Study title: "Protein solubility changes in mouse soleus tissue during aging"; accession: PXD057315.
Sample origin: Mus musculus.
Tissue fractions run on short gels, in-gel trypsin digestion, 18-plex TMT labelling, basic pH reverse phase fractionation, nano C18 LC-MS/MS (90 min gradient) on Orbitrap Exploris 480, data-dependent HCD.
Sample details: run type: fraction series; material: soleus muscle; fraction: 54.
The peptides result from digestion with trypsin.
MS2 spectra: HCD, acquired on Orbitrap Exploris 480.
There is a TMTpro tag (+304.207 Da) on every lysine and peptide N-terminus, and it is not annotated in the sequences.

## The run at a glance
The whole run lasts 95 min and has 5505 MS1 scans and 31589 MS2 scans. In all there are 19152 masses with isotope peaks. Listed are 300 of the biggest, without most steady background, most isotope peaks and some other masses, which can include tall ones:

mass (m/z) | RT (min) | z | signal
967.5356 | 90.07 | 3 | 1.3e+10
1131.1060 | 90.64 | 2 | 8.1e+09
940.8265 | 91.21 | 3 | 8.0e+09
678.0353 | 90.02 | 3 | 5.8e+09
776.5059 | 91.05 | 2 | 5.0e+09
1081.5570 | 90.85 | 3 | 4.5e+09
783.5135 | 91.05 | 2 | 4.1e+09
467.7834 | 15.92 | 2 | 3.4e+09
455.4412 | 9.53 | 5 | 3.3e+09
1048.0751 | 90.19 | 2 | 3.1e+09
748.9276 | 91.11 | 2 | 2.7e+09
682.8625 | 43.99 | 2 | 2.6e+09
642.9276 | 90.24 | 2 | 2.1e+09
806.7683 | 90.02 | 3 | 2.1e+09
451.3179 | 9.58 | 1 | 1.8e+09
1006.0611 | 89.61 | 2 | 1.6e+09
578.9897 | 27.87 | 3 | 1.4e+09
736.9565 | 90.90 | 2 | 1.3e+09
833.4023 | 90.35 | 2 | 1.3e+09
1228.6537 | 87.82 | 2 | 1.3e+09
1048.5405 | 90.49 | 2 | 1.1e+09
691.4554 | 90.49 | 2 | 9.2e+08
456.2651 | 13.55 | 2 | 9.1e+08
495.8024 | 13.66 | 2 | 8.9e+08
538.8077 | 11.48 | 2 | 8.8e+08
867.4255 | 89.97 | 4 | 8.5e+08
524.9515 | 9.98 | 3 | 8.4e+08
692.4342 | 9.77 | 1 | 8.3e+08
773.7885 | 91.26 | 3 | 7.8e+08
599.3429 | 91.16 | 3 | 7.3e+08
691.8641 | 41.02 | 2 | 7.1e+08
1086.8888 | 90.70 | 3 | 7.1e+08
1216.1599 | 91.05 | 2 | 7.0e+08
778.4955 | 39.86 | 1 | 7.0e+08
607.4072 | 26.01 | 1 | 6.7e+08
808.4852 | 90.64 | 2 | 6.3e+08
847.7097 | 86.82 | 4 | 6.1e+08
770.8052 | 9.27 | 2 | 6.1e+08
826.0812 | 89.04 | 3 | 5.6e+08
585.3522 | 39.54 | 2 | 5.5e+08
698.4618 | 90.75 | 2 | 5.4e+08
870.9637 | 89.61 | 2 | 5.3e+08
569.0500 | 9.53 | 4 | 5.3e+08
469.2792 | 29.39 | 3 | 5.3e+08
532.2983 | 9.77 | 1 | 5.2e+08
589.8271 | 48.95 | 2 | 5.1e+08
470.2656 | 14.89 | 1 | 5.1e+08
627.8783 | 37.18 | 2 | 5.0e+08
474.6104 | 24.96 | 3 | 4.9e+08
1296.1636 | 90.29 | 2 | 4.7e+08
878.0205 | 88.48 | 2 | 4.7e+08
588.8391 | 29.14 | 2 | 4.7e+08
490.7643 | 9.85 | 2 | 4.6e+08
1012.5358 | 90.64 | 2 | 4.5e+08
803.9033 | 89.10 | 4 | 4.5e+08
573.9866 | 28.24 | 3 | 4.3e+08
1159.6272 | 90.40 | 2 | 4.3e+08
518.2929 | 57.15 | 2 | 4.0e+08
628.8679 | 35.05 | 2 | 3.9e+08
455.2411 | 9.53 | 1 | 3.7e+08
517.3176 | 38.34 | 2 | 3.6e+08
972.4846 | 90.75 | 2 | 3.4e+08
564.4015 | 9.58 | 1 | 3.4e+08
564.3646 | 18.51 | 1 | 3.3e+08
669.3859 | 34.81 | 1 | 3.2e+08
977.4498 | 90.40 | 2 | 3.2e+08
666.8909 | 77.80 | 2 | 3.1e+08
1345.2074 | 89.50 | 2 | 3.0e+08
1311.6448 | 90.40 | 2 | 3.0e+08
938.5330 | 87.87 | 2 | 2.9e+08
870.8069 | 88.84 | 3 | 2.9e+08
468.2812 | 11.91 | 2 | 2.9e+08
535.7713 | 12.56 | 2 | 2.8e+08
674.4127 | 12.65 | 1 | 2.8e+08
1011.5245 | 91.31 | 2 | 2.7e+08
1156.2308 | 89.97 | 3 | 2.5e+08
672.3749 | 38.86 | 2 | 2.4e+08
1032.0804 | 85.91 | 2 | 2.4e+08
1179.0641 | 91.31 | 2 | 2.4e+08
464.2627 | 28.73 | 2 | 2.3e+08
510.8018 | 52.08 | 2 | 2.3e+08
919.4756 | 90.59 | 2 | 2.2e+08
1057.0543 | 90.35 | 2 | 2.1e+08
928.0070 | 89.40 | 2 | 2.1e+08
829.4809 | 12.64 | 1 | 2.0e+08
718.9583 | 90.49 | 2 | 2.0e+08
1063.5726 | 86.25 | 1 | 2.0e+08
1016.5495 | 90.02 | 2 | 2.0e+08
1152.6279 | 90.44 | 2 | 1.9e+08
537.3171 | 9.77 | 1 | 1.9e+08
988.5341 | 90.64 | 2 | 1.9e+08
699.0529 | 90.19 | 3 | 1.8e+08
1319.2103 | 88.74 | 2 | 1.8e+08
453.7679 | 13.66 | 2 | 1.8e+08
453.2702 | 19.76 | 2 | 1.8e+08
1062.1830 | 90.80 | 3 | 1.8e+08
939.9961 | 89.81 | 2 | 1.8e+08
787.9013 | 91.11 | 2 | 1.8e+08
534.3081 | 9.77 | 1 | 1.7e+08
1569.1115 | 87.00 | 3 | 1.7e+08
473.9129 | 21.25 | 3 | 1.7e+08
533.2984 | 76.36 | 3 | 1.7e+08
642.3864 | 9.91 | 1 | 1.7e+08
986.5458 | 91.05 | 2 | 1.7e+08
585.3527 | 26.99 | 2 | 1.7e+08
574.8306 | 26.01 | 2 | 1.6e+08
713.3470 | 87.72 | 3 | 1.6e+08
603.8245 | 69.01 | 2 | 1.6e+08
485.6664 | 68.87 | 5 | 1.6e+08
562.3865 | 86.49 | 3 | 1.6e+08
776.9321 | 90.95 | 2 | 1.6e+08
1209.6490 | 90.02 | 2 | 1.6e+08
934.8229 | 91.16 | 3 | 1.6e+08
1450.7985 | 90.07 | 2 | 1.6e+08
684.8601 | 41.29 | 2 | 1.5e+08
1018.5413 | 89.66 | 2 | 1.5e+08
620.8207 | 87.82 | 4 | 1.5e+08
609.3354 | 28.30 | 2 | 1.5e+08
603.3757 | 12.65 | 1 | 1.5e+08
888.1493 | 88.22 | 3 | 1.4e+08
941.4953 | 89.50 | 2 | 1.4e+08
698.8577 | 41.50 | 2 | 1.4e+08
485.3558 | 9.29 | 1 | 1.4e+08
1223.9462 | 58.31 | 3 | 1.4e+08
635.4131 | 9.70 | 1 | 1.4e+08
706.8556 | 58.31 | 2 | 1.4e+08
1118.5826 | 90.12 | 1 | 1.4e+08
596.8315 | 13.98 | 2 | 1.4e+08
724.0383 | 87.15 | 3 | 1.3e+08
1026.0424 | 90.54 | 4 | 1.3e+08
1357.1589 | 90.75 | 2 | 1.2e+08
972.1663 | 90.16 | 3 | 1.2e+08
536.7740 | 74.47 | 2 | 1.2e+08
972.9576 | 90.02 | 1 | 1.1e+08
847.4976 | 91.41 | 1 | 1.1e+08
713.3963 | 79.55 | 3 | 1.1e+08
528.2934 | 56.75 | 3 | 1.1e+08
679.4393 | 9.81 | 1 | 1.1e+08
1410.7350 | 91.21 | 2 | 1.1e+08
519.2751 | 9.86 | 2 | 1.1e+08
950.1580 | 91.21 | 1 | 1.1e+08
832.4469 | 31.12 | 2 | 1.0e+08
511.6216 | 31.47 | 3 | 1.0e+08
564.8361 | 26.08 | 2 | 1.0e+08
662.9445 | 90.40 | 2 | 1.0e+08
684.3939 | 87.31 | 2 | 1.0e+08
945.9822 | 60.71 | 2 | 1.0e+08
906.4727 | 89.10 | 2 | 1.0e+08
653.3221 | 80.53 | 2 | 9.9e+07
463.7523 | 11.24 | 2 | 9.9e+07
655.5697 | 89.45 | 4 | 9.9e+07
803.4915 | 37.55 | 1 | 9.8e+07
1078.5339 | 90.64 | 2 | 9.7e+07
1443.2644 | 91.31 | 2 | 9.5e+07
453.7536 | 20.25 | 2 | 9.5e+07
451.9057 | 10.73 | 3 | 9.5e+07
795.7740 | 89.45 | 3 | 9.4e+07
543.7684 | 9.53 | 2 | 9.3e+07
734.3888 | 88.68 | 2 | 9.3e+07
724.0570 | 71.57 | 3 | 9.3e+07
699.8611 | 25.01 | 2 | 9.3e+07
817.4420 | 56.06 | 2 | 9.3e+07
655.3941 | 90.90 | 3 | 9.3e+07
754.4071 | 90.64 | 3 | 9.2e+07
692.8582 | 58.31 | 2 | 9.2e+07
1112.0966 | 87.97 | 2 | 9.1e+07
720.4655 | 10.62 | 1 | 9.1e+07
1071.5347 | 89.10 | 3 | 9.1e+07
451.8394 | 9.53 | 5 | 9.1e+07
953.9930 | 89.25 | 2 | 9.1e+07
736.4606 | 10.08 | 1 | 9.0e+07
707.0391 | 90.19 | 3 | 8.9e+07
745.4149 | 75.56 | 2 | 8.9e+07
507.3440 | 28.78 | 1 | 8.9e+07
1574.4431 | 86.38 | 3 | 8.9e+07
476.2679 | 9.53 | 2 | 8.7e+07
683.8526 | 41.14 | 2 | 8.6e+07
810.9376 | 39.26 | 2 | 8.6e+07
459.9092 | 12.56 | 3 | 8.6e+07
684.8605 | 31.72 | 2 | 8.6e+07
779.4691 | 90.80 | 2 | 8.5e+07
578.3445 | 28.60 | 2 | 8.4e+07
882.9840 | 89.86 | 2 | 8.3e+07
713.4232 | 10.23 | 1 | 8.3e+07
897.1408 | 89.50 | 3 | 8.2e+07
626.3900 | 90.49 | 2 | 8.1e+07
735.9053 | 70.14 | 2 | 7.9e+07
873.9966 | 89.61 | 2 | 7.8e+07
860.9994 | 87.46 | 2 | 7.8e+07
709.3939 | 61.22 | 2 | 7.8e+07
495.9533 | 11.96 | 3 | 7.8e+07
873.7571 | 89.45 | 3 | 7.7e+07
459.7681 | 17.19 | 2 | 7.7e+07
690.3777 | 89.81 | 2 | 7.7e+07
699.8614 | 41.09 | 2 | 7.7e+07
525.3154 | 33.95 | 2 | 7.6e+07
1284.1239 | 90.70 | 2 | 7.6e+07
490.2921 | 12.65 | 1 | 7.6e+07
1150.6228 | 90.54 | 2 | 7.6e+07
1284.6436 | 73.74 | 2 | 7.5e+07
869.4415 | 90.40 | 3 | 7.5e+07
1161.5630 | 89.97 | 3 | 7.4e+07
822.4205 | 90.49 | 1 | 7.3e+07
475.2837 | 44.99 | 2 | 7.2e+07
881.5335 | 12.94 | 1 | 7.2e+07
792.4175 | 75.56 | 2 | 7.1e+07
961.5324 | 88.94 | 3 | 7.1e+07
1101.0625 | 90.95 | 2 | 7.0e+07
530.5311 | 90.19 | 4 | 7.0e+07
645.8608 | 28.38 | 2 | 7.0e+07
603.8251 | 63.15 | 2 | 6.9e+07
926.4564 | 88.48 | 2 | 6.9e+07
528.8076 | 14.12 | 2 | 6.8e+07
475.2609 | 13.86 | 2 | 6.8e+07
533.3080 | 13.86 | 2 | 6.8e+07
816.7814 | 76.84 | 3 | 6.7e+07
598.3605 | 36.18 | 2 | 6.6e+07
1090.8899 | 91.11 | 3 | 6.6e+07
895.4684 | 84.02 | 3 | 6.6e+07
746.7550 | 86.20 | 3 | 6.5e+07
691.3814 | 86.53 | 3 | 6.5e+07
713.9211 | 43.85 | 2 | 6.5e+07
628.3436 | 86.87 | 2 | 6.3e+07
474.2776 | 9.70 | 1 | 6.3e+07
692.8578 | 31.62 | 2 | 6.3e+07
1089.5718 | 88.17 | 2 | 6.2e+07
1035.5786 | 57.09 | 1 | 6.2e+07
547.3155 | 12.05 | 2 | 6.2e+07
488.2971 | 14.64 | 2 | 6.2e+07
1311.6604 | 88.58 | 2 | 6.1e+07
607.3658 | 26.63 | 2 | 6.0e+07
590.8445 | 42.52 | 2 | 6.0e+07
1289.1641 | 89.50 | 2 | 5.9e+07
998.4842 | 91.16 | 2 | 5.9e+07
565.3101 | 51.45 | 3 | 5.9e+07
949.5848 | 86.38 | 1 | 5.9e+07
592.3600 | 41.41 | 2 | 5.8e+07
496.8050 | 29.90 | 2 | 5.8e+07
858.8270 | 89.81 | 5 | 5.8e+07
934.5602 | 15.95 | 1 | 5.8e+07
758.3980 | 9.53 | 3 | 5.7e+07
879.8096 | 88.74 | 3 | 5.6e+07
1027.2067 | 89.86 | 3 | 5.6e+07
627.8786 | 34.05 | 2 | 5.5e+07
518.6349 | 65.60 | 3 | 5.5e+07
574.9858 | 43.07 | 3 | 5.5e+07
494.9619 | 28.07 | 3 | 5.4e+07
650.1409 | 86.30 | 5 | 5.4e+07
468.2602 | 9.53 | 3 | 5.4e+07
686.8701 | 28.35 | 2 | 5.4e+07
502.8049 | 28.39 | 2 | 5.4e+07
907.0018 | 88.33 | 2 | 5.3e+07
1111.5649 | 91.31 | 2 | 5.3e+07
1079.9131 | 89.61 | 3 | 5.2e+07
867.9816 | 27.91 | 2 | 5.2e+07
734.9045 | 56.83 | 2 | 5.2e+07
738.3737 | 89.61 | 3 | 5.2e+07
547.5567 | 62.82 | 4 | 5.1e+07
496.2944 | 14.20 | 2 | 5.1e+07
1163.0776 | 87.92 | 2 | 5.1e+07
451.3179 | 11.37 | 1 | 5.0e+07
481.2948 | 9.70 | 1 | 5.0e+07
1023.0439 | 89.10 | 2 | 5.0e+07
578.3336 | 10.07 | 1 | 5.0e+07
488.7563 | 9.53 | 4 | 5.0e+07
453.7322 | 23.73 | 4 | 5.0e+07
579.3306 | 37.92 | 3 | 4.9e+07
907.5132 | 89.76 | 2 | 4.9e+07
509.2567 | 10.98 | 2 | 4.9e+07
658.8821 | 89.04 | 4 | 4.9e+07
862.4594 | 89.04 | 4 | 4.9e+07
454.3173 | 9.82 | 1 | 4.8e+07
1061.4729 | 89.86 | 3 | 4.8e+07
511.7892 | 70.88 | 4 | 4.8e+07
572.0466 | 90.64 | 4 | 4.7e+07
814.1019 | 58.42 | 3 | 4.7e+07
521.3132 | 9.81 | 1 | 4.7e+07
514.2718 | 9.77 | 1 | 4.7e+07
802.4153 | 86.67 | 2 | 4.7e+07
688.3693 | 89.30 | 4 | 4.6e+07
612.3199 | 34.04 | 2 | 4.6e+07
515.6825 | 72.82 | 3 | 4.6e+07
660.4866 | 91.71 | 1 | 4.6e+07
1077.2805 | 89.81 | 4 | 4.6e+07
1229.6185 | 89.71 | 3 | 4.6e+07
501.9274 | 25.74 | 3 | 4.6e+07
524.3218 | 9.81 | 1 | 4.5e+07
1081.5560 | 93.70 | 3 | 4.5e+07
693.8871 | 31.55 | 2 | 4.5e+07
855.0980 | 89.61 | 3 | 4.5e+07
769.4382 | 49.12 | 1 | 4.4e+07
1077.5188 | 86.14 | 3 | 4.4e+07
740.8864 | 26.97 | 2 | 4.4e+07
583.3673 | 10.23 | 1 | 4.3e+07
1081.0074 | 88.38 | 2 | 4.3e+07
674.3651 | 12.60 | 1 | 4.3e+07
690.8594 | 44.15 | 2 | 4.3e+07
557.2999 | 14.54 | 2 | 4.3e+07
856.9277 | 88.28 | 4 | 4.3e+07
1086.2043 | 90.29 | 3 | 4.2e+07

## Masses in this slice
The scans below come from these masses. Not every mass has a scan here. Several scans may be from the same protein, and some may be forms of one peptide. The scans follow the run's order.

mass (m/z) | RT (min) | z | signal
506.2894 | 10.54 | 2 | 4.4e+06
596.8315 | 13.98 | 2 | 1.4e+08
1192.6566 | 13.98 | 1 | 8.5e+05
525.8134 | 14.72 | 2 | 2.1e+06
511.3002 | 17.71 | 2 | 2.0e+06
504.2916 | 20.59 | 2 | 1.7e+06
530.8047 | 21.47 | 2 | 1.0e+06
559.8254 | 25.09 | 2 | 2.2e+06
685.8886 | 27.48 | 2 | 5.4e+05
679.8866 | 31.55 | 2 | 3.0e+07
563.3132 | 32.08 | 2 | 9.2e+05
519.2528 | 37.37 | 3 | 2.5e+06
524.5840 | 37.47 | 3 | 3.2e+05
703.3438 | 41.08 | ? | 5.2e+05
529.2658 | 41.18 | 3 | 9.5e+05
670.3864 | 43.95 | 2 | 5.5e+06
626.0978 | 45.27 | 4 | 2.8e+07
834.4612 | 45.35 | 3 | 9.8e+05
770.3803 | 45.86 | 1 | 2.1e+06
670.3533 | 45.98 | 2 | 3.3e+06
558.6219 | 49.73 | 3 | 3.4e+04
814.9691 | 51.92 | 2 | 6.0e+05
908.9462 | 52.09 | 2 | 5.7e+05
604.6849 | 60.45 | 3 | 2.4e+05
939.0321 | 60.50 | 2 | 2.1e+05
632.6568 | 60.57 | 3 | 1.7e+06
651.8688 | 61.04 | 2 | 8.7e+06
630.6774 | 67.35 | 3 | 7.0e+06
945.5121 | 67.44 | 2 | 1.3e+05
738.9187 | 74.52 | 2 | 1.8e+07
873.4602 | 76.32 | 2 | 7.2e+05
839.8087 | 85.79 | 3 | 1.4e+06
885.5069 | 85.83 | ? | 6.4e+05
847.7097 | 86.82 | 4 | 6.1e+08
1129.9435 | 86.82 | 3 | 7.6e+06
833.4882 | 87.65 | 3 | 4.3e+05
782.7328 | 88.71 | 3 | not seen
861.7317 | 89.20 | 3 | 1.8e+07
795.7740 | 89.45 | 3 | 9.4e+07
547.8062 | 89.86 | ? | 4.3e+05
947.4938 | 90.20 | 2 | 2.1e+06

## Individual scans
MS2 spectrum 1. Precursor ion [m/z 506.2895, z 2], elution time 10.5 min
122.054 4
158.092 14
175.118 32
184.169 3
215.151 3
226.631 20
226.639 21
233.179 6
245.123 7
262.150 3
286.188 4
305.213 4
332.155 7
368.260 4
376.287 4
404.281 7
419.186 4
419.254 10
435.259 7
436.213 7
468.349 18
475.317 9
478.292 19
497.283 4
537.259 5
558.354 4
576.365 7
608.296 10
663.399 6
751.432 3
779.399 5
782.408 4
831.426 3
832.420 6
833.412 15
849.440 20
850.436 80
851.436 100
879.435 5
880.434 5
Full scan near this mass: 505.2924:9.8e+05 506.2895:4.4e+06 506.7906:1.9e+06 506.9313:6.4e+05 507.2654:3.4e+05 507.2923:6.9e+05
Ion assignments:
mz,ion
175.12,y_1
158.09,y_1-NH3
608.30,y_6
475.32,b_2
404.28,b_1
576.37,b_3
436.21,y_4
245.12,y_2-NH3
332.16,y_3-NH3
663.40,b_4
537.26,y_5
419.19,y_4-NH3
497.28,prec-H2O^2
305.21,intact tag
376.29,a_1
558.35,b_3-H2O
262.15,y_2
Possible identities:
  VATSSSR - 99%
Protein: Xin actin-binding repeat-containing protein 2 (Xirp2, Q4U4S6)

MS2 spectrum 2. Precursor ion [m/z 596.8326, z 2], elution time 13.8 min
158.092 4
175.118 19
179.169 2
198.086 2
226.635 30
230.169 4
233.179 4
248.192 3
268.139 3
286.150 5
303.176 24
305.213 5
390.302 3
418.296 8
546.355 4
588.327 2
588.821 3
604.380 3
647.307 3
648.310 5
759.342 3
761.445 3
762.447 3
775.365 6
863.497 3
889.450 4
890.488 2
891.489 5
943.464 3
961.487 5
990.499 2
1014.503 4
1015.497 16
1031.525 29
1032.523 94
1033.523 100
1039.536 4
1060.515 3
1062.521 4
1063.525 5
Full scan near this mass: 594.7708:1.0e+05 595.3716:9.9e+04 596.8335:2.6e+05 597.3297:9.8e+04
Ion assignments:
mz,ion
303.18,y_2
175.12,y_1
418.30,b_1
775.37,y_7
305.21,intact tag
286.15,y_2-NH3
158.09,y_1-NH3
546.36,b_2
647.31,y_6
390.30,a_1
761.45,b_5
890.49,b_6
Possible identities:
  LQGGTEQR - 99%
Protein: Synaptopodin 2-like protein (Synpo2l, Q8BWB1)

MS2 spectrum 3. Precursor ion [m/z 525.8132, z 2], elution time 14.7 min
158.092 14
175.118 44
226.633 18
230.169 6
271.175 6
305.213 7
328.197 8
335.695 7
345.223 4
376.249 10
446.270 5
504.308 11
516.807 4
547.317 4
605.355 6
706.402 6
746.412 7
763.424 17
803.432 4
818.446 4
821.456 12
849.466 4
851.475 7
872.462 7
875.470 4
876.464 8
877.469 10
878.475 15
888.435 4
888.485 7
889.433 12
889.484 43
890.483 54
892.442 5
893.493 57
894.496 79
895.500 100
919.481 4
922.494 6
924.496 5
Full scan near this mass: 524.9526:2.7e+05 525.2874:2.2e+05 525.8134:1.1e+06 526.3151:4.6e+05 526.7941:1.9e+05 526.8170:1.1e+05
Ion assignments:
mz,ion
175.12,y_1
763.42,b_5
158.09,y_1-NH3
504.31,b_2
376.25,b_1
328.20,y_3-NH3
305.21,intact tag
605.36,b_3
271.18,y_2-NH3
706.40,b_4
446.27,y_4
547.32,y_5
345.22,y_3
516.81,prec-H2O^2
Possible identities:
  AQTTGLR - 99%
Protein: Death domain-containing protein CRADD (Cradd, O88843)

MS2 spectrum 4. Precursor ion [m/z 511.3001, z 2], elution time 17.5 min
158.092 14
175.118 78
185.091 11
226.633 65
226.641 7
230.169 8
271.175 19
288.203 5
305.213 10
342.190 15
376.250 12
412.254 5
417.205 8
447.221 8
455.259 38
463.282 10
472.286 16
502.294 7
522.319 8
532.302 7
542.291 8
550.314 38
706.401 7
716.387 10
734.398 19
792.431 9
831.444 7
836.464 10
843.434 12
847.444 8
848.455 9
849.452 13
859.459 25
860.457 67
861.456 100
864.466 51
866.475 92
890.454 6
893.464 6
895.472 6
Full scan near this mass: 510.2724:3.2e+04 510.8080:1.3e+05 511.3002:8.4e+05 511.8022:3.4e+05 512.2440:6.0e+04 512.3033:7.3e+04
Ion assignments:
mz,ion
175.12,y_1
455.26,y_4-NH3
550.31,b_3
734.40,b_5
271.18,y_2-NH3
472.29,y_4
158.09,y_1-NH3
376.25,b_1
305.21,intact tag
463.28,b_2
716.39,b_5-H2O
522.32,a_3
542.29,y_5-NH3
532.30,b_3-H2O
502.29,prec-H2O^2
706.40,a_5
288.20,y_2
Possible identities:
  ASSPSLR - 99%
Protein: LIM domain and actin-binding protein 1 (Lima1, Q9ERG0)

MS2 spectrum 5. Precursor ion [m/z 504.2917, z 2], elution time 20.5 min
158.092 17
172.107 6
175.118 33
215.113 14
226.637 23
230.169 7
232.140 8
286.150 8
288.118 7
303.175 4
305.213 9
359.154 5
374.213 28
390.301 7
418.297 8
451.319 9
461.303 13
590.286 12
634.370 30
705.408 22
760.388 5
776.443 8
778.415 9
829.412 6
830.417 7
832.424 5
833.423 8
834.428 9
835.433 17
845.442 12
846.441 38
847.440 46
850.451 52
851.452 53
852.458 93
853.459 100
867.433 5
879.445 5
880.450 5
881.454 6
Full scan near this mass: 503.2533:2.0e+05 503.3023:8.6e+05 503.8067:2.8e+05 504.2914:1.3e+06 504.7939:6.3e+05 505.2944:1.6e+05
Ion assignments:
mz,ion
175.12,y_1
634.37,b_3
374.21,y_4
705.41,b_4
158.09,y_1-NH3
215.11,y_2-NH3
590.29,y_6
305.21,intact tag
776.44,b_5
418.30,b_1
232.14,y_2
286.15,y_3-NH3
288.12,int SEA
390.30,a_1
359.15,int SEAA
303.18,y_3
Possible identities:
  LSEAAGR - 95%
Protein: Peroxisomal biogenesis factor 19 (Pex19, Q8VCI5)

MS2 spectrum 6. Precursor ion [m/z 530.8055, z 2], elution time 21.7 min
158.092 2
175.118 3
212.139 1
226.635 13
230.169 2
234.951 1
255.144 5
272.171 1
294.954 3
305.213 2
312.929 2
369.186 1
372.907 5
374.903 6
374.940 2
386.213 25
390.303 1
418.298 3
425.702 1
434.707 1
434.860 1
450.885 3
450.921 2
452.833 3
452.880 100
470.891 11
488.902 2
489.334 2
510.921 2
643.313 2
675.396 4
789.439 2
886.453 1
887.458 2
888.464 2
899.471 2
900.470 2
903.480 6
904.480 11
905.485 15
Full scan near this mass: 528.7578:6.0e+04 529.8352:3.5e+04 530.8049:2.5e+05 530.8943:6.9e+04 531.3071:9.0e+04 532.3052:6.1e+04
Ion assignments:
mz,ion
386.21,y_4
255.14,y_2-NH3
675.40,b_4
175.12,y_1
158.09,y_1-NH3
305.21,intact tag
789.44,b_6
272.17,y_2
369.19,y_4-NH3
Possible identities:
  AALDGGPR - 90%
Protein: AP-5 complex subunit beta-1 (Ap5b1, Q3TAP4)

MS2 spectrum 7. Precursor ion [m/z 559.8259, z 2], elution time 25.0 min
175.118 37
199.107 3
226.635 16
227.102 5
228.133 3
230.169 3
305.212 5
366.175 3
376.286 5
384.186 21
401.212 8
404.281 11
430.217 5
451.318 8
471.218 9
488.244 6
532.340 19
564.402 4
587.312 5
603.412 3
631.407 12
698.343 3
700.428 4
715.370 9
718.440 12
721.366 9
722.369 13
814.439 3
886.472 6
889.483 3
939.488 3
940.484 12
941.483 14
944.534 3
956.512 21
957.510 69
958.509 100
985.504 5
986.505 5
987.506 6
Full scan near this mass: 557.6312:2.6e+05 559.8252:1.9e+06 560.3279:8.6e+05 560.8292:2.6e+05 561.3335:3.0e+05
Ion assignments:
mz,ion
175.12,y_1
384.19,y_3-NH3
532.34,b_2
631.41,b_3
718.44,b_4
404.28,b_1
715.37,y_6
471.22,y_4-NH3
401.21,y_3
488.24,y_4
587.31,y_5
305.21,intact tag
376.29,a_1
700.43,b_4-H2O
603.41,a_3
698.34,y_6-NH3
944.53,b_6
Possible identities:
  VQVSPER - 99%
Protein: Basement membrane-specific heparan sulfate proteoglycan core protein (Hspg2, Q05793)

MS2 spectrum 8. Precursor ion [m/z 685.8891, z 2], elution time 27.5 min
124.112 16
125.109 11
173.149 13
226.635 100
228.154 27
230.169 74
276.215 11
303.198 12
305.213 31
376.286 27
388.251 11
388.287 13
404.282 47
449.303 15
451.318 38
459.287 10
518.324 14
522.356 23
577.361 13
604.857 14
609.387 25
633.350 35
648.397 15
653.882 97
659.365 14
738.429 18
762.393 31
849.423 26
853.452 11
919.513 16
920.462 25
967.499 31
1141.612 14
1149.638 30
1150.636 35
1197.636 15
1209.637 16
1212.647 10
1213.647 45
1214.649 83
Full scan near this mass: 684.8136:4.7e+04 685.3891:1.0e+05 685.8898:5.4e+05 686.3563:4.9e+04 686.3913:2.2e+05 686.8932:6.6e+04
Ion assignments:
mz,ion
404.28,b_1
451.32,y_1
633.35,b_3
967.50,y_6
305.21,intact tag
762.39,b_4
376.29,a_1
849.42,b_5
609.39,y_3
920.46,b_6
522.36,y_2
738.43,y_4
518.32,b_2
853.45,y_5
Possible identities:
  VNDESAK - 99%
Protein: Apolipoprotein B-100 (Apob, E9Q414)

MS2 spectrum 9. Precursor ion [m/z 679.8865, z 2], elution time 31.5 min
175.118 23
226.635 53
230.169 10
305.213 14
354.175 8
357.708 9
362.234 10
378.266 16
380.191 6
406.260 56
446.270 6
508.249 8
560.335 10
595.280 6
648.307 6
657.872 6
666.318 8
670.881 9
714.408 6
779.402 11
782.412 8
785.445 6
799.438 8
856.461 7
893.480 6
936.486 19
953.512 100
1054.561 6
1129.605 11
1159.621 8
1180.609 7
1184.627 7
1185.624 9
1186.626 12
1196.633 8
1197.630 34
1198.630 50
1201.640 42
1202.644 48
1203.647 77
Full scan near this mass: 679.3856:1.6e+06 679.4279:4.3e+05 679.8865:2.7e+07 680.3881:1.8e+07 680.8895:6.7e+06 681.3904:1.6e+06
Ion assignments:
mz,ion
953.51,y_10
406.26,b_1
175.12,y_1
936.49,y_10-NH3
378.27,a_1
305.21,intact tag
560.34,b_3
670.88,prec-H2O^2
354.18,int PGAQ
508.25,int PGPGAQ
782.41,y_8-NH3
799.44,y_8
856.46,y_9
380.19,int PGPGA
785.45,b_6
714.41,b_5
446.27,y_4
Possible identities:
  TPGPGAQSALR - 99%
Protein: Small ribosomal subunit protein uS11 (Rps14, P62264)

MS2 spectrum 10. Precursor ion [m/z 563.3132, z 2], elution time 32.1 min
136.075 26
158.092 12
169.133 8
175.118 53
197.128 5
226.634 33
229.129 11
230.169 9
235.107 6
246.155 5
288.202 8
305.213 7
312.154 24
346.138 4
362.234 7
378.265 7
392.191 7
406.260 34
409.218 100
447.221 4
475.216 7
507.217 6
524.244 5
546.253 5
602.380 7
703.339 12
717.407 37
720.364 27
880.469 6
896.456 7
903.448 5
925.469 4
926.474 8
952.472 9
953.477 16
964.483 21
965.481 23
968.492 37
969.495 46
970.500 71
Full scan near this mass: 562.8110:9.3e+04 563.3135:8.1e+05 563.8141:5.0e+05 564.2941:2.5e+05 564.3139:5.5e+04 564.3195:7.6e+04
Ion assignments:
mz,ion
409.22,y_3
175.12,y_1
717.41,b_4
406.26,b_1
720.36,y_6
136.08,imm Y
312.15,int PVD
158.09,y_1-NH3
703.34,y_6-NH3
229.13,y_2-NH3
169.13,int PV-CO
305.21,intact tag
392.19,y_3-NH3
475.22,int PVDY
602.38,b_3
378.27,a_1
235.11,int YA
880.47,b_5
507.22,y_4-NH3
524.24,y_4
546.25,int PVDYA
246.16,y_2
197.13,int PV
Possible identities:
  TPVDYAR - 99%
Protein: ARF GTPase-activating protein GIT2 (Git2, Q9JLQ2)

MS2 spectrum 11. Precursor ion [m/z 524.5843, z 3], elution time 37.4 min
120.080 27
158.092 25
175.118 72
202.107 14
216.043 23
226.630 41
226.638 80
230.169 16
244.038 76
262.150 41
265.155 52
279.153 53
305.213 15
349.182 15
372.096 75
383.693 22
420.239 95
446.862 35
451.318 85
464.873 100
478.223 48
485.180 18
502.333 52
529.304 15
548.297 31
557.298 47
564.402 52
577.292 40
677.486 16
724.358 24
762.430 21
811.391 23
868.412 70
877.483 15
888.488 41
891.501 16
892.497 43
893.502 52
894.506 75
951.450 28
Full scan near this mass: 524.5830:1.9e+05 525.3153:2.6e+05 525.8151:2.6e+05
Ion assignments:
mz,ion
420.24,b_1
175.12,y_1
868.41,y_8
279.15,b_2^2
478.22,y_4
557.30,b_2
262.15,y_2
577.29,y_5
951.45,y_9-CH4SO
120.08,imm F
158.09,y_1-NH3
724.36,y_6
811.39,y_7
529.30,a_2
305.21,intact tag
Possible identities:
  DHM[Oxidation]GSFVSESR - 99%
Protein: Mitochondrial potassium channel ATP-binding subunit (Abcb8, Q9CXJ4)

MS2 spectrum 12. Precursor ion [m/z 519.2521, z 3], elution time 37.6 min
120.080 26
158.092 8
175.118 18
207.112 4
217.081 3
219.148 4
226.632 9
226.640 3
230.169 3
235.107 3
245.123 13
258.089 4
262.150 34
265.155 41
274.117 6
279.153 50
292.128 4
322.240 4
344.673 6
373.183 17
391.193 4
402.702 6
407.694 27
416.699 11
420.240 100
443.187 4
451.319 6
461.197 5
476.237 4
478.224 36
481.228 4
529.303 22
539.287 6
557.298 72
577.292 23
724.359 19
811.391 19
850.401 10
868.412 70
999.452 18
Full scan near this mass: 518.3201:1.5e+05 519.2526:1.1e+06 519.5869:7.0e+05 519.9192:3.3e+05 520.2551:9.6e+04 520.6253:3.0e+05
Relative to scan 11, this peptide measures about 16.00 Da lighter. Recurring here: that scan's b_2^2, y_1, y_2, y_4, y_5, y_6, y_7 and y_8.
Ion assignments:
mz,ion
420.24,b_1
557.30,b_2
868.41,y_8
279.15,b_2^2
478.22,y_4
262.15,y_2
407.69,b_5-H2O^2
120.08,imm F
577.29,y_5
529.30,a_2
724.36,y_6
811.39,y_7
999.45,y_9
175.12,y_1
373.18,b_4^2
245.12,y_2-NH3
416.70,b_5^2
850.40,y_8-H2O
158.09,y_1-NH3
274.12,int GSF-H2O
539.29,b_2-H2O
344.67,b_3^2
461.20,y_4-NH3
207.11,int SF-CO
391.19,y_3
292.13,int GSF
481.23,b_6-H2O^2
217.08,int SE
235.11,int SF
Possible identities:
  DHMGSFVSESR - 99%
Protein: Mitochondrial potassium channel ATP-binding subunit (Abcb8, Q9CXJ4)

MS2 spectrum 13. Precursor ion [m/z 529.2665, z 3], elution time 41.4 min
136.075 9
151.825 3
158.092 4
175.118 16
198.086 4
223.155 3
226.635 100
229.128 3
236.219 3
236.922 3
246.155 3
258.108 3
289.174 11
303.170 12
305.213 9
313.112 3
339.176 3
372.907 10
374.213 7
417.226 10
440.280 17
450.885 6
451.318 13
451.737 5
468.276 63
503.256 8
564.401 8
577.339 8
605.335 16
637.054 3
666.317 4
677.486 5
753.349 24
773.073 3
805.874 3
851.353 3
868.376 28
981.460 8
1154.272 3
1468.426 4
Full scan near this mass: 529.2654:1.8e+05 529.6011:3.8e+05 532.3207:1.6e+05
Ion assignments:
mz,ion
468.28,b_1
868.38,y_7
753.35,y_6
440.28,a_1
175.12,y_1
605.34,b_2
303.17,b_2^2
417.23,b_4^2
305.21,intact tag
136.08,imm Y
577.34,a_2
981.46,y_8
503.26,y_4
374.21,y_3
451.74,b_5-H2O^2
158.09,y_1-NH3
666.32,y_5
229.13,y_2-NH3
851.35,y_7-NH3
246.16,y_2
258.11,int EQ
Possible identities:
  YHLDSYEQAR - 99%
Protein: ATP-binding cassette sub-family C member 9 (Abcc9, P70170)

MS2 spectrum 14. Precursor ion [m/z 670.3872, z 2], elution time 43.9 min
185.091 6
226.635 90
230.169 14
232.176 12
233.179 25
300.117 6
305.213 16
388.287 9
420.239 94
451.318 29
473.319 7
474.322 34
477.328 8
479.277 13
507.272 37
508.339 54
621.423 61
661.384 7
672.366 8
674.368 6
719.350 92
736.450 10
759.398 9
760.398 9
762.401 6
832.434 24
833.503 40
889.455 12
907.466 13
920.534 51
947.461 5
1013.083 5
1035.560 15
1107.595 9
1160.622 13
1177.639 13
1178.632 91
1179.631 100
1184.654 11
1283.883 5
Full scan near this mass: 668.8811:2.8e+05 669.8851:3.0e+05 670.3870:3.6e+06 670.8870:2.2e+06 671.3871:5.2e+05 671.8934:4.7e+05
Ion assignments:
mz,ion
420.24,b_1
719.35,b_4
621.42,y_3
508.34,y_2
920.53,y_6
833.50,y_5
507.27,b_2
451.32,y_1
832.43,b_5
305.21,intact tag
479.28,a_2
889.46,b_6
736.45,y_4
661.38,prec-H2O^2
300.12,int SPD
185.09,int SP
Possible identities:
  DSPDIGK - 99%
Protein: Xin actin-binding repeat-containing protein 2 (Xirp2, Q4U4S6)

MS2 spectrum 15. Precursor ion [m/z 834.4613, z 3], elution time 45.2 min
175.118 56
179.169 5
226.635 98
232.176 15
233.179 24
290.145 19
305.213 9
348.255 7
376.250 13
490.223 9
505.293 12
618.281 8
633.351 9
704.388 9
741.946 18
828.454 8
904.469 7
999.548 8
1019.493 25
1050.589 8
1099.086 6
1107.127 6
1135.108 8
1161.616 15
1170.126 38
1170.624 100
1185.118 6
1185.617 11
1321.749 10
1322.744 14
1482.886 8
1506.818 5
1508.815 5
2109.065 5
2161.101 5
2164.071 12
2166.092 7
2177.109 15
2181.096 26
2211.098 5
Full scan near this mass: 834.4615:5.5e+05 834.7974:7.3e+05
Ion assignments:
mz,ion
175.12,y_1
1019.49,b_7
290.15,y_2
741.95,y_7^2
376.25,b_1
505.29,b_2
633.35,b_3
305.21,intact tag
490.22,y_4
704.39,b_4
618.28,y_5
1482.89,y_7
1050.59,y_6
828.45,prec-H2O^3
904.47,b_6
348.26,a_1
Possible identities:
  AEQAEADKKQAEDR - 99%
Protein: Tropomyosin beta chain (Tpm2, P58774)

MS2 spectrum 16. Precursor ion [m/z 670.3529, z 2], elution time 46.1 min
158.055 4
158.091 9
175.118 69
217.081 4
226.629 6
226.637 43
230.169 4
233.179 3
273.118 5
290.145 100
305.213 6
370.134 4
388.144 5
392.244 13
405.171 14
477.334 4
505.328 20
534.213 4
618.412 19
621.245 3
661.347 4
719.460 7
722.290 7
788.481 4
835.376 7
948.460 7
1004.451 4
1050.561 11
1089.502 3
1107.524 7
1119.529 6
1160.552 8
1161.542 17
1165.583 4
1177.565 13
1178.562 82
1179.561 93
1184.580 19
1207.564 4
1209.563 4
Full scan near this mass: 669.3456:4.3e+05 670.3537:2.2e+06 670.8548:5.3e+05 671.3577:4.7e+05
Ion assignments:
mz,ion
290.15,y_2
175.12,y_1
505.33,b_2
618.41,b_3
405.17,y_3
392.24,b_1
1050.56,b_7
158.09,y_1-NH3
948.46,y_8
719.46,b_4
722.29,y_6
835.38,y_7
305.21,intact tag
388.14,y_3-NH3
273.12,y_2-NH3
661.35,prec-H2O^2
217.08,int SE
534.21,y_4
1165.58,b_8
788.48,b_5-H2O
477.33,a_2
621.25,y_5
Possible identities:
  SLLTSEDDR - 99%
Protein: Supervillin (Svil, Q8K4L3)

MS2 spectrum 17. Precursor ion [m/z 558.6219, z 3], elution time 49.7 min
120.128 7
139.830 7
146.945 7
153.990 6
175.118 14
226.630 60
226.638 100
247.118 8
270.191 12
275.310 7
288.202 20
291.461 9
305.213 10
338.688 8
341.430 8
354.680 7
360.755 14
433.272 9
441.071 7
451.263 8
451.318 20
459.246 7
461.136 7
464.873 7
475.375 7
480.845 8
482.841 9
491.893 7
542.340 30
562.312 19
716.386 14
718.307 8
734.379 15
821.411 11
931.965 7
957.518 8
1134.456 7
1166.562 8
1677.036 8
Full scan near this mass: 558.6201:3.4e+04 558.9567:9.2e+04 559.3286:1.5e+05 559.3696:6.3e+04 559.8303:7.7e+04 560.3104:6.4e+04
Ion assignments:
mz,ion
288.20,y_2
562.31,b_3
734.38,y_6
716.39,b_5
175.12,y_1
270.19,y_2-H2O
821.41,y_7
305.21,intact tag
433.27,b_2
451.26,y_3
Possible identities:
  AGEPGHSPADYLR - 99%
Protein: Dual specificity tyrosine-phosphorylation-regulated kinase 1B (Dyrk1b, Q9Z188)

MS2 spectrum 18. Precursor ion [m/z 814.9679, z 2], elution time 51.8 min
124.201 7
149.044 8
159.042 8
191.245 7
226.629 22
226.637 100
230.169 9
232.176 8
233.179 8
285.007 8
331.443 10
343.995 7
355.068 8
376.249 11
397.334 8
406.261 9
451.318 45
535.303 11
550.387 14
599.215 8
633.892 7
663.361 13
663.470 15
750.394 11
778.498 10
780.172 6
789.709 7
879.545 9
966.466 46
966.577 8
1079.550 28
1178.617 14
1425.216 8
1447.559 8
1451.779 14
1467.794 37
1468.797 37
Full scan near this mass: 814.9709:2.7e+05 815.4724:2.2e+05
Ion assignments:
mz,ion
966.47,b_6
451.32,y_1
1079.55,b_7
663.47,y_3
1178.62,b_8
550.39,y_2
663.36,b_3
535.30,b_2
750.39,b_4
778.50,y_4
879.55,y_5
406.26,b_1
966.58,y_6
Possible identities:
  TEQSTDIVK - 99%
Protein: Xin actin-binding repeat-containing protein 2 (Xirp2, Q4U4S6)

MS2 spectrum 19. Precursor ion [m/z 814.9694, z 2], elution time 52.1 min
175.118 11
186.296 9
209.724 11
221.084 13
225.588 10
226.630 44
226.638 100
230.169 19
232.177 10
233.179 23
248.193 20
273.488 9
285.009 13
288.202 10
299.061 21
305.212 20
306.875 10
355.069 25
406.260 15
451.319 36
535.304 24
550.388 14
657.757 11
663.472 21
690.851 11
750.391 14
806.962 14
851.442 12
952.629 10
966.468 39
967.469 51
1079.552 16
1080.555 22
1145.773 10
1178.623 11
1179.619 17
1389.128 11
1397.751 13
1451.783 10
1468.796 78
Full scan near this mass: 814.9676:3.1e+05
The same precursor as scan 18 and at about the same time. Shared peaks include scan 18's b_2, b_4, b_6, b_7, b_8, y_1, y_2 and y_3.
Ion assignments:
mz,ion
966.47,b_6
451.32,y_1
535.30,b_2
663.47,y_3
305.21,intact tag
1079.55,b_7
406.26,b_1
750.39,b_4
550.39,y_2
851.44,b_5
1178.62,b_8
Possible identities:
  TEQSTDIVK - 99%
Protein: Xin actin-binding repeat-containing protein 2 (Xirp2, Q4U4S6)

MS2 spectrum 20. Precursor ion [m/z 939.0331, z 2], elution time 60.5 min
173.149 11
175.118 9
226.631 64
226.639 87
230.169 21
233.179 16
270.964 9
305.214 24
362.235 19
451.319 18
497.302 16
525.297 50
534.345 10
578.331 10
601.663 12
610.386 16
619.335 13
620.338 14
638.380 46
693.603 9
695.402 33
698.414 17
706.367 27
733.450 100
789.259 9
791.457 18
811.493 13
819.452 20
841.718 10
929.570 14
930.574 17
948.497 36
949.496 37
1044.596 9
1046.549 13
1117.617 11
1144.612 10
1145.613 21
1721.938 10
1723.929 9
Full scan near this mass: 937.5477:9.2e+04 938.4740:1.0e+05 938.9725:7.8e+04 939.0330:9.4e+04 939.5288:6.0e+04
Ion assignments:
mz,ion
733.45,y_4
949.50,b_6 M+1
948.50,b_6
706.37,b_4
305.21,intact tag
819.45,b_5
362.24,b_1
451.32,y_1
791.46,a_5
929.57,y_6
619.34,b_3
1144.61,b_8
Possible identities:
  GQESIEPVPGQK - 99%
Protein: Translation initiation factor eIF2B subunit gamma (Eif2b3, B1AUN2)

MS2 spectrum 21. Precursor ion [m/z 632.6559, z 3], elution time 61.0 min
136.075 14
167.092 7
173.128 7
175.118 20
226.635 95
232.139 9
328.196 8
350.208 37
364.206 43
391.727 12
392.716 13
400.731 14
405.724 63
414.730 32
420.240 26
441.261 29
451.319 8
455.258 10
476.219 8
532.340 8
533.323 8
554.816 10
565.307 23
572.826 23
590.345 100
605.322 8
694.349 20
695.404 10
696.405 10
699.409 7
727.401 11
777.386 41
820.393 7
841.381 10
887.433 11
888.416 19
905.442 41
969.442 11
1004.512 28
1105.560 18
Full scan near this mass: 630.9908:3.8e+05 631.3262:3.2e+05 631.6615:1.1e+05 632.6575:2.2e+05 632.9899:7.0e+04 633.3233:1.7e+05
Ion assignments:
mz,ion
590.35,b_3
405.72,b_5-H2O^2
364.21,b_4^2
905.44,y_8-CH4SO
777.39,y_7-CH4SO
414.73,b_5^2
1004.51,y_9-CH4SO
420.24,b_1
565.31,y_5
175.12,y_1
694.35,y_6
1105.56,y_10-CH4SO
136.08,imm Y
727.40,b_4
969.44,y_8
455.26,b_6-H2O^2
841.38,y_7
232.14,y_2
533.32,b_2
328.20,y_3-NH3
476.22,y_8-H2O^2
699.41,a_4
Possible identities:
  DLGHTVQM[Oxidation]EGYLGR - 99%
Protein: Spectrin beta chain (Sptb, Q3UGX2)

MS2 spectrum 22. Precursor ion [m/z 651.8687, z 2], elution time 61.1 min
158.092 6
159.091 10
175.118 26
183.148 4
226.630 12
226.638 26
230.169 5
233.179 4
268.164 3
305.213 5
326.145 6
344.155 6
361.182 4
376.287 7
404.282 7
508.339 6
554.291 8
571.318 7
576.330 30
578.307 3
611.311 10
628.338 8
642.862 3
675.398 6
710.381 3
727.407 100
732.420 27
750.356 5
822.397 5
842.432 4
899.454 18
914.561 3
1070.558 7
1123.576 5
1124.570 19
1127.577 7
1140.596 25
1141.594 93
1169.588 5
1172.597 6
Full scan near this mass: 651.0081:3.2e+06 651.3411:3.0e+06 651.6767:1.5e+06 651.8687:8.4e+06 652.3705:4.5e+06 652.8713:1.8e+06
Ion assignments:
mz,ion
727.41,y_7
576.33,b_3
732.42,b_5
175.12,y_1
899.45,y_9
611.31,y_6-NH3
628.34,y_6
554.29,y_5-NH3
404.28,b_1
571.32,y_5
376.29,a_1
675.40,b_4
344.16,y_3-NH3
158.09,y_1-NH3
305.21,intact tag
361.18,y_3
842.43,y_8
710.38,y_7-NH3
642.86,prec-H2O^2
268.16,int GPL
Possible identities:
  VGDVGPLGER - 99%
Protein: Collagen type V alpha 3 chain (Col5a3, Q9JLI2)

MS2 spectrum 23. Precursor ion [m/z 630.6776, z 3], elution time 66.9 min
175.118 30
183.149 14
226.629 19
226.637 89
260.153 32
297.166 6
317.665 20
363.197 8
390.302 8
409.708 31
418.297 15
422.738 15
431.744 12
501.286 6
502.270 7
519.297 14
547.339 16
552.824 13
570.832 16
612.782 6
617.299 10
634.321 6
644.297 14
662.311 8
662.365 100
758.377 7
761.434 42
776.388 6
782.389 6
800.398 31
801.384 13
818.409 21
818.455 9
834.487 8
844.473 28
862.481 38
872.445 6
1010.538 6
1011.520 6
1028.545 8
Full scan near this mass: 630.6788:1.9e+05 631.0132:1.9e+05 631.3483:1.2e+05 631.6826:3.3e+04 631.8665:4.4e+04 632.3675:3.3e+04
Ion assignments:
mz,ion
662.37,b_3
761.43,b_4
862.48,b_5
260.15,y_4^2
409.71,y_7^2
800.40,y_7-H2O
175.12,y_1
844.47,b_5-H2O
818.41,y_7
317.67,y_5^2
547.34,b_2
418.30,b_1
644.30,int PSDSTR
519.30,y_4
801.38,y_7-NH3
617.30,y_5-NH3
1028.55,y_9
390.30,a_1
834.49,a_5
502.27,y_4-NH3
1011.52,y_9-NH3
1010.54,y_9-H2O
501.29,y_4-H2O
634.32,y_5
Possible identities:
  IEDVTPIPSDSTRR - 99%
Protein: Small ribosomal subunit protein uS11 (Rps14, P62264)

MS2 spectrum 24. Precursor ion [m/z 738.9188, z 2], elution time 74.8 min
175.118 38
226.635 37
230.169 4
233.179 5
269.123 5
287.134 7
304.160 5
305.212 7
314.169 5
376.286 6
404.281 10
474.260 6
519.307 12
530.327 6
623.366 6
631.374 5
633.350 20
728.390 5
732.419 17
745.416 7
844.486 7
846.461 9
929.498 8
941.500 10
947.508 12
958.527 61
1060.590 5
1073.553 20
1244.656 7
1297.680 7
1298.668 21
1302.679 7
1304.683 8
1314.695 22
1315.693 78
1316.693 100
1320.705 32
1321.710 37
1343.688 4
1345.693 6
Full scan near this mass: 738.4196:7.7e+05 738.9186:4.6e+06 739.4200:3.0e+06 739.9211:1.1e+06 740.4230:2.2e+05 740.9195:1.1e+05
Ion assignments:
mz,ion
958.53,y_8
175.12,y_1
633.35,b_3
1073.55,y_9
732.42,b_4
947.51,b_6
519.31,b_2
941.50,y_8-NH3
404.28,b_1
846.46,b_5
929.50,b_6-H2O
305.21,intact tag
287.13,y_2-NH3
844.49,y_7
745.42,y_6
376.29,a_1
530.33,y_4
631.37,y_5
728.39,y_6-NH3
1060.59,b_7
304.16,y_2
Possible identities:
  VDNVNTIIER - 99%
Protein: Spectrin beta chain (Sptb, Q3UGX2)

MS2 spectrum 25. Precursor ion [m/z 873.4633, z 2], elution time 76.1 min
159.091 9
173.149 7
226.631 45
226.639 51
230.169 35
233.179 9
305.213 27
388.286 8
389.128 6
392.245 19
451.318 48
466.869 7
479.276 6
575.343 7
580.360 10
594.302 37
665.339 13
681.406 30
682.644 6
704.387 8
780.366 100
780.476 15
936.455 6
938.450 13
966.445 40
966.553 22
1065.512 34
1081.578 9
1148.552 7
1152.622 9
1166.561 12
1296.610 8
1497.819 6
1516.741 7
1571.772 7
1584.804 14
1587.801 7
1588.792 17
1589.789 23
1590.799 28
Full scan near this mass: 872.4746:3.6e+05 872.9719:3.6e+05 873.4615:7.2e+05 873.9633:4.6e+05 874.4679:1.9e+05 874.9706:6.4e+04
Ion assignments:
mz,ion
780.37,b_5
451.32,y_1
966.45,b_6
594.30,b_3
1065.51,b_7
681.41,y_3
305.21,intact tag
966.55,y_5
392.25,b_1
780.48,y_4
665.34,b_4
938.45,a_6
1166.56,b_8
580.36,y_2
1152.62,y_7
1081.58,y_6
159.09,imm W
1148.55,b_8-H2O
389.13,int SDAD
479.28,b_2
Possible identities:
  SSDADWVTEK - 99%
Protein: Complement factor B (Cfb, P04186)

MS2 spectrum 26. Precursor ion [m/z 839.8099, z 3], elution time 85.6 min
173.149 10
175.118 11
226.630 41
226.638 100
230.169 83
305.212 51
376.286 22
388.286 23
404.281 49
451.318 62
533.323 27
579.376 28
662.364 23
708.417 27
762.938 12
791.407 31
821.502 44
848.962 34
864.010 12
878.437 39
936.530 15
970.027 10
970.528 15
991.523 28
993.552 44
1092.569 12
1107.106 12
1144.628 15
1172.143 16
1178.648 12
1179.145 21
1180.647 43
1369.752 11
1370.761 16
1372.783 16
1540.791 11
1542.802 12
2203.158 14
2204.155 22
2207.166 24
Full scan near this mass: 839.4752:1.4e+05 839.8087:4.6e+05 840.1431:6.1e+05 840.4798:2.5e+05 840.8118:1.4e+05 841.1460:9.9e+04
Ion assignments:
mz,ion
451.32,y_1
305.21,intact tag
404.28,b_1
821.50,y_4
993.55,y_6
878.44,b_5
848.96,b_10^2
791.41,b_4
579.38,y_2
991.52,b_6
708.42,y_3
533.32,b_2
662.36,b_3
376.29,a_1
970.53,b_12^2 M+1
936.53,y_5
864.01,y_10^2
762.94,b_8^2
1092.57,b_7
970.03,b_12^2
Possible identities:
  VEEESITKGDLEQK - 99%
Protein: a variant or close relative of CAP-Gly domain-containing linker protein 1 (Clip1, Q922J3)

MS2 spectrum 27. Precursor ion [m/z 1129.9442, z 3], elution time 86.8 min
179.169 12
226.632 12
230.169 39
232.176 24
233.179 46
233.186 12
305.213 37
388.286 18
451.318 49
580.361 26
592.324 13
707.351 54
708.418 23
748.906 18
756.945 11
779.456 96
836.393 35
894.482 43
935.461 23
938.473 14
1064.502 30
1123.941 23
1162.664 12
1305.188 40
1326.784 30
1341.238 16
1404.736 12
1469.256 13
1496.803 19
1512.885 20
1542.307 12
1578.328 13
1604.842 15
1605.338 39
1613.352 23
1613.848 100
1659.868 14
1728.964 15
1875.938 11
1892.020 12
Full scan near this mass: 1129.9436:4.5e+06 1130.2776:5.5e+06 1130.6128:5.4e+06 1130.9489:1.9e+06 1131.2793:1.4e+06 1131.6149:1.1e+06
Ion assignments:
mz,ion
779.46,y_4
707.35,b_4
451.32,y_1
894.48,y_5
1305.19,b_15^2
305.21,intact tag
836.39,b_5
1064.50,b_7
1326.78,y_6
580.36,y_2
935.46,b_6
1123.94,prec-H2O^3
708.42,y_3
1512.89,y_8
1496.80,b_8
748.91,b_8^2
1341.24,y_15^2
1728.96,y_10
1659.87,b_9
938.47,b_11^2
592.32,b_3
1469.26,b_18^2
1162.66,y_12^2
1892.02,y_11
1404.74,b_17^2
756.95,y_8^2
1875.94,b_11
Possible identities:
  GTEDEVEKYSESVKDAQEK - 99%
Protein: Tropomyosin beta chain (Tpm2, P58774)

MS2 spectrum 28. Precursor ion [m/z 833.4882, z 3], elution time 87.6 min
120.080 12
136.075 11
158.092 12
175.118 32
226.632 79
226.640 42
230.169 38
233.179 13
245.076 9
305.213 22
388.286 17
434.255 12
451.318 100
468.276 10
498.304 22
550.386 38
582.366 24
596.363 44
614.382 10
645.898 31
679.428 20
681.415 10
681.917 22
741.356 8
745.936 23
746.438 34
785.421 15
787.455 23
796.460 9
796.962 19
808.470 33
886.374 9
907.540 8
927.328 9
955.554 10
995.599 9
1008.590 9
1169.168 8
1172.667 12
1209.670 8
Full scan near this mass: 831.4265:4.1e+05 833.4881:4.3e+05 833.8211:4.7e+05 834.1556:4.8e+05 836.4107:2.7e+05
Ion assignments:
mz,ion
451.32,y_1
596.36,b_5^2
550.39,y_2
746.44,b_8^2 M+1
808.47,y_4
645.90,b_6^2
745.94,b_8^2
787.46,b_9-H2O^2
498.30,b_3^2
305.21,intact tag
679.43,y_3
434.26,b_1
681.42,b_7^2
1008.59,y_6
995.60,b_3
796.46,b_9^2
907.54,y_5
Possible identities:
  EKEPVVAETVEEVK - 99%
Protein: Large ribosomal subunit protein mL50 (Mrpl50, Q8VDT9)

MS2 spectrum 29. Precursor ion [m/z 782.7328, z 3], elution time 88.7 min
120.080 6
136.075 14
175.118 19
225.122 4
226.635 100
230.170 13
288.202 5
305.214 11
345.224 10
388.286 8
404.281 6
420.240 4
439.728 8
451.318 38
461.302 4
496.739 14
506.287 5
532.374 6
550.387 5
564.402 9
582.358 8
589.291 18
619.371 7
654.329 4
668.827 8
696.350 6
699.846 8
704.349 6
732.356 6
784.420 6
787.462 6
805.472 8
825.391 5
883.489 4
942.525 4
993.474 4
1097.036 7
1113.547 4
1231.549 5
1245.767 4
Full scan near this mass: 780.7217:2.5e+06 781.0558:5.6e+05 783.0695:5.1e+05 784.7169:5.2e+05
Ion assignments:
mz,ion
451.32,y_1
496.74,b_5^2
305.21,intact tag
582.36,y_2
732.36,b_10^2
784.42,y_4
420.24,b_1
883.49,y_5
Possible identities:
  DRWDDLTEAGVSDMK - 90%
Protein: Podocalyxin (Podxl, Q9R0M4)

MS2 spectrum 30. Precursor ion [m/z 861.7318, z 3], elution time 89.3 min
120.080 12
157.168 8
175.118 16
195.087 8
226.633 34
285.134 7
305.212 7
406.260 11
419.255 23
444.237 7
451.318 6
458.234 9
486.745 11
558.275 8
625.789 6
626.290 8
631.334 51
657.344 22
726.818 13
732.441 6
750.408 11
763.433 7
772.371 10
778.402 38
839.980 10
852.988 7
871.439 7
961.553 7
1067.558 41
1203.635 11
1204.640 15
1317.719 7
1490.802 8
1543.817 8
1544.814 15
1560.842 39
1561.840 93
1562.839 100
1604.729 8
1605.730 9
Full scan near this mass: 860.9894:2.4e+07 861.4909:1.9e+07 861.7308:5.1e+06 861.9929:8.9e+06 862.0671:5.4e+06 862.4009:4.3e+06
Ion assignments:
mz,ion
631.33,b_3
1067.56,y_9-CH4SO
778.40,b_4
419.26,b_1
657.34,y_5-CH4SO
175.12,y_1
726.82,b_10^2
120.08,imm F
486.75,b_6^2
750.41,a_4
772.37,y_6-CH4SO
458.23,b_5^2
1605.73,y_14-CH4SO M+1
1604.73,y_14-CH4SO
626.29,b_8^2 M+1
558.28,y_4-CH4SO
305.21,intact tag
871.44,y_7-CH4SO
625.79,b_8^2
Possible identities:
  NPDFHGYDSDPVVDVWNM[Oxidation]R - 90%
Protein: NADH dehydrogenase [ubiquinone] 1 beta subcomplex subunit 11, mitochondrial (Ndufb11, O09111)

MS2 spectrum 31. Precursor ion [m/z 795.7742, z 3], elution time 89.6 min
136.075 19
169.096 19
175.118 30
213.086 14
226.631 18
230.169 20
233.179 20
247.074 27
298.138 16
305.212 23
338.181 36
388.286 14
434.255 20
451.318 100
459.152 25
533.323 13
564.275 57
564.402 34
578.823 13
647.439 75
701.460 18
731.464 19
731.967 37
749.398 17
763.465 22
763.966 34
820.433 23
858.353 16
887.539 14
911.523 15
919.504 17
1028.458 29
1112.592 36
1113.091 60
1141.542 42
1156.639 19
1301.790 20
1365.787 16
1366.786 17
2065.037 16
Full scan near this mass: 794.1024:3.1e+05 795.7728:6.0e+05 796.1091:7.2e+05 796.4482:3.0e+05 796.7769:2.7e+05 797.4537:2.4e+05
Ion assignments:
mz,ion
564.28,y_4
338.18,y_2
175.12,y_1
820.43,b_5
305.21,intact tag
434.26,b_1
136.08,imm Y
919.50,b_6
749.40,b_4
911.52,b_11^2
533.32,b_2
Possible identities:
  EVSEAVVEKLEPEYR - 99%
Protein: Basement membrane-specific heparan sulfate proteoglycan core protein (Hspg2, Q05793)

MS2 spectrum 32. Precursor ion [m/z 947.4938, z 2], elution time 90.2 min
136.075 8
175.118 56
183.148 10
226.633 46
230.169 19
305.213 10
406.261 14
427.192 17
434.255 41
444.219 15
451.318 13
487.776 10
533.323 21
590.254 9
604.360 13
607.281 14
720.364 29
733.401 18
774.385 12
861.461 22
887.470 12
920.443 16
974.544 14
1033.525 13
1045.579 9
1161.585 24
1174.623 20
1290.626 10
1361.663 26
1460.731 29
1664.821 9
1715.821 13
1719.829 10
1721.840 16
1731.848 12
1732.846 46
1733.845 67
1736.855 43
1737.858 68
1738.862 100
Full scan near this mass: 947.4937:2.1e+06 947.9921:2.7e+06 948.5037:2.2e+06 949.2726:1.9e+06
Ion assignments:
mz,ion
175.12,y_1
434.26,b_1
720.36,y_6
1460.73,y_13
1361.66,y_12
1161.59,y_10
861.46,b_5
533.32,b_2
1174.62,b_8
733.40,b_4
427.19,y_4-NH3
920.44,y_8
444.22,y_4
974.54,b_6
607.28,y_5
406.26,a_1
604.36,b_3
1033.53,y_9
305.21,intact tag
1290.63,y_11
590.25,y_5-NH3
1045.58,b_7
136.08,imm Y
Possible identities:
  EVAEQLAEIYGPDR - 99%
Protein: Dolichol-phosphate mannosyltransferase subunit 1 (Dpm1, O70152)

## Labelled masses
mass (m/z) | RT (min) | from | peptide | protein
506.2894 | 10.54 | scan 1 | VATSSSR | Xirp2
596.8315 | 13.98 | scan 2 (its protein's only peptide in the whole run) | LQGGTEQR | Synpo2l (rests on one peptide)
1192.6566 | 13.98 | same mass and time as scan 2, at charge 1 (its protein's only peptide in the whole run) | LQGGTEQR | Synpo2l (rests on one peptide)
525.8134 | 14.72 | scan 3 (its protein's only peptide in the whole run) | AQTTGLR | Cradd (rests on one peptide)
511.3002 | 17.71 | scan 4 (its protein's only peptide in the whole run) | ASSPSLR | Lima1 (rests on one peptide)
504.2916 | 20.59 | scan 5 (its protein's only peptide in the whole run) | LSEAAGR | Pex19 (rests on one peptide)
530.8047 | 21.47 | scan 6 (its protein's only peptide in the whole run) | AALDGGPR | Ap5b1 (rests on one peptide)
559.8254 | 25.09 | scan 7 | VQVSPER | Hspg2
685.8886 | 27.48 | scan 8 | VNDESAK | Apob
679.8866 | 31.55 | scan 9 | TPGPGAQSALR | Rps14
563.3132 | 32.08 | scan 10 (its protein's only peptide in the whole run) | TPVDYAR | Git2 (rests on one peptide)
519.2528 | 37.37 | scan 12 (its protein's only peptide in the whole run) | DHMGSFVSESR | Abcb8 (rests on one peptide)
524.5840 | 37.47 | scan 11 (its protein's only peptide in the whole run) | DHM[Oxidation]GSFVSESR | Abcb8 (rests on one peptide)
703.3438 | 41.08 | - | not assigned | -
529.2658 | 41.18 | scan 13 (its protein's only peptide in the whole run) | YHLDSYEQAR | Abcc9 (rests on one peptide)
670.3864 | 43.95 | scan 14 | DSPDIGK | Xirp2
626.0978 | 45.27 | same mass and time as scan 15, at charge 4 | AEQAEADKKQAEDR | Tpm2
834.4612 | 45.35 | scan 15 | AEQAEADKKQAEDR | Tpm2
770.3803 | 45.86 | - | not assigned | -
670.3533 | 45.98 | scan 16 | SLLTSEDDR | Svil
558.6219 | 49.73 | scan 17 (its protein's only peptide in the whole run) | AGEPGHSPADYLR | Dyrk1b (rests on one peptide)
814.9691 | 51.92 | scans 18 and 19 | TEQSTDIVK | Xirp2
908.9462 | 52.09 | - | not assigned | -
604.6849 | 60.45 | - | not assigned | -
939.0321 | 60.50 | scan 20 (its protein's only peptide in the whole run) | GQESIEPVPGQK | Eif2b3 (rests on one peptide)
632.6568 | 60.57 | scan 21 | DLGHTVQM[Oxidation]EGYLGR | Sptb
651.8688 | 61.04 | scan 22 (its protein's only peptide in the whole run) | VGDVGPLGER | Col5a3 (rests on one peptide)
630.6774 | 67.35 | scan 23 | IEDVTPIPSDSTRR | Rps14
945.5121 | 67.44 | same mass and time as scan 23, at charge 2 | IEDVTPIPSDSTRR | Rps14
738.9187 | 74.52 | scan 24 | VDNVNTIIER | Sptb
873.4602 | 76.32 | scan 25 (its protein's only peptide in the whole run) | SSDADWVTEK | Cfb (rests on one peptide)
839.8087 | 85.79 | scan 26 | VEEESITKGDLEQK | a variant or close relative of Clip1
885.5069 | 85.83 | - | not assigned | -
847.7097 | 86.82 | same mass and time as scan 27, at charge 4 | GTEDEVEKYSESVKDAQEK | Tpm2
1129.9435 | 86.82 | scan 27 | GTEDEVEKYSESVKDAQEK | Tpm2
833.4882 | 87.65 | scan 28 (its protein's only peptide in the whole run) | EKEPVVAETVEEVK | Mrpl50 (rests on one peptide)
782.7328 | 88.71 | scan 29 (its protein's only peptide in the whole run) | DRWDDLTEAGVSDMK | Podxl (rests on one peptide)
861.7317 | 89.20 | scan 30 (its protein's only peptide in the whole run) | NPDFHGYDSDPVVDVWNM[Oxidation]R | Ndufb11 (rests on one peptide)
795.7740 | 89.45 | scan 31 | EVSEAVVEKLEPEYR | Hspg2
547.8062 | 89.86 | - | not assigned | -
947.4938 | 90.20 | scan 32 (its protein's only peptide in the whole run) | EVAEQLAEIYGPDR | Dpm1 (rests on one peptide)

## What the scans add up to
- Scans 1, 14, 18 and 19: 3 peptides of Xin actin-binding repeat-containing protein 2 (Xirp2, Q4U4S6). These scans cover residues 661-667, 852-860 and 3168-3174 of its 3784 residues.
- Scans 7 and 31: 2 peptides of Basement membrane-specific heparan sulfate proteoglycan core protein (Hspg2, Q05793). These scans cover residues 110-124 and 1957-1963 of its 3707 residues.
- Scans 9 and 23: 2 peptides of Small ribosomal subunit protein uS11 (Rps14, P62264). These scans cover residues 107-117 and 129-142 of its 151 residues.
- Scans 15 and 27: 2 peptides of Tropomyosin beta chain (Tpm2, P58774). These scans cover residues 22-35 and 52-70 of its 284 residues.
- Scans 21 and 24: 2 peptides of Spectrin beta chain (Sptb, Q3UGX2). These scans cover residues 1747-1756 and 2175-2188 of its 2329 residues.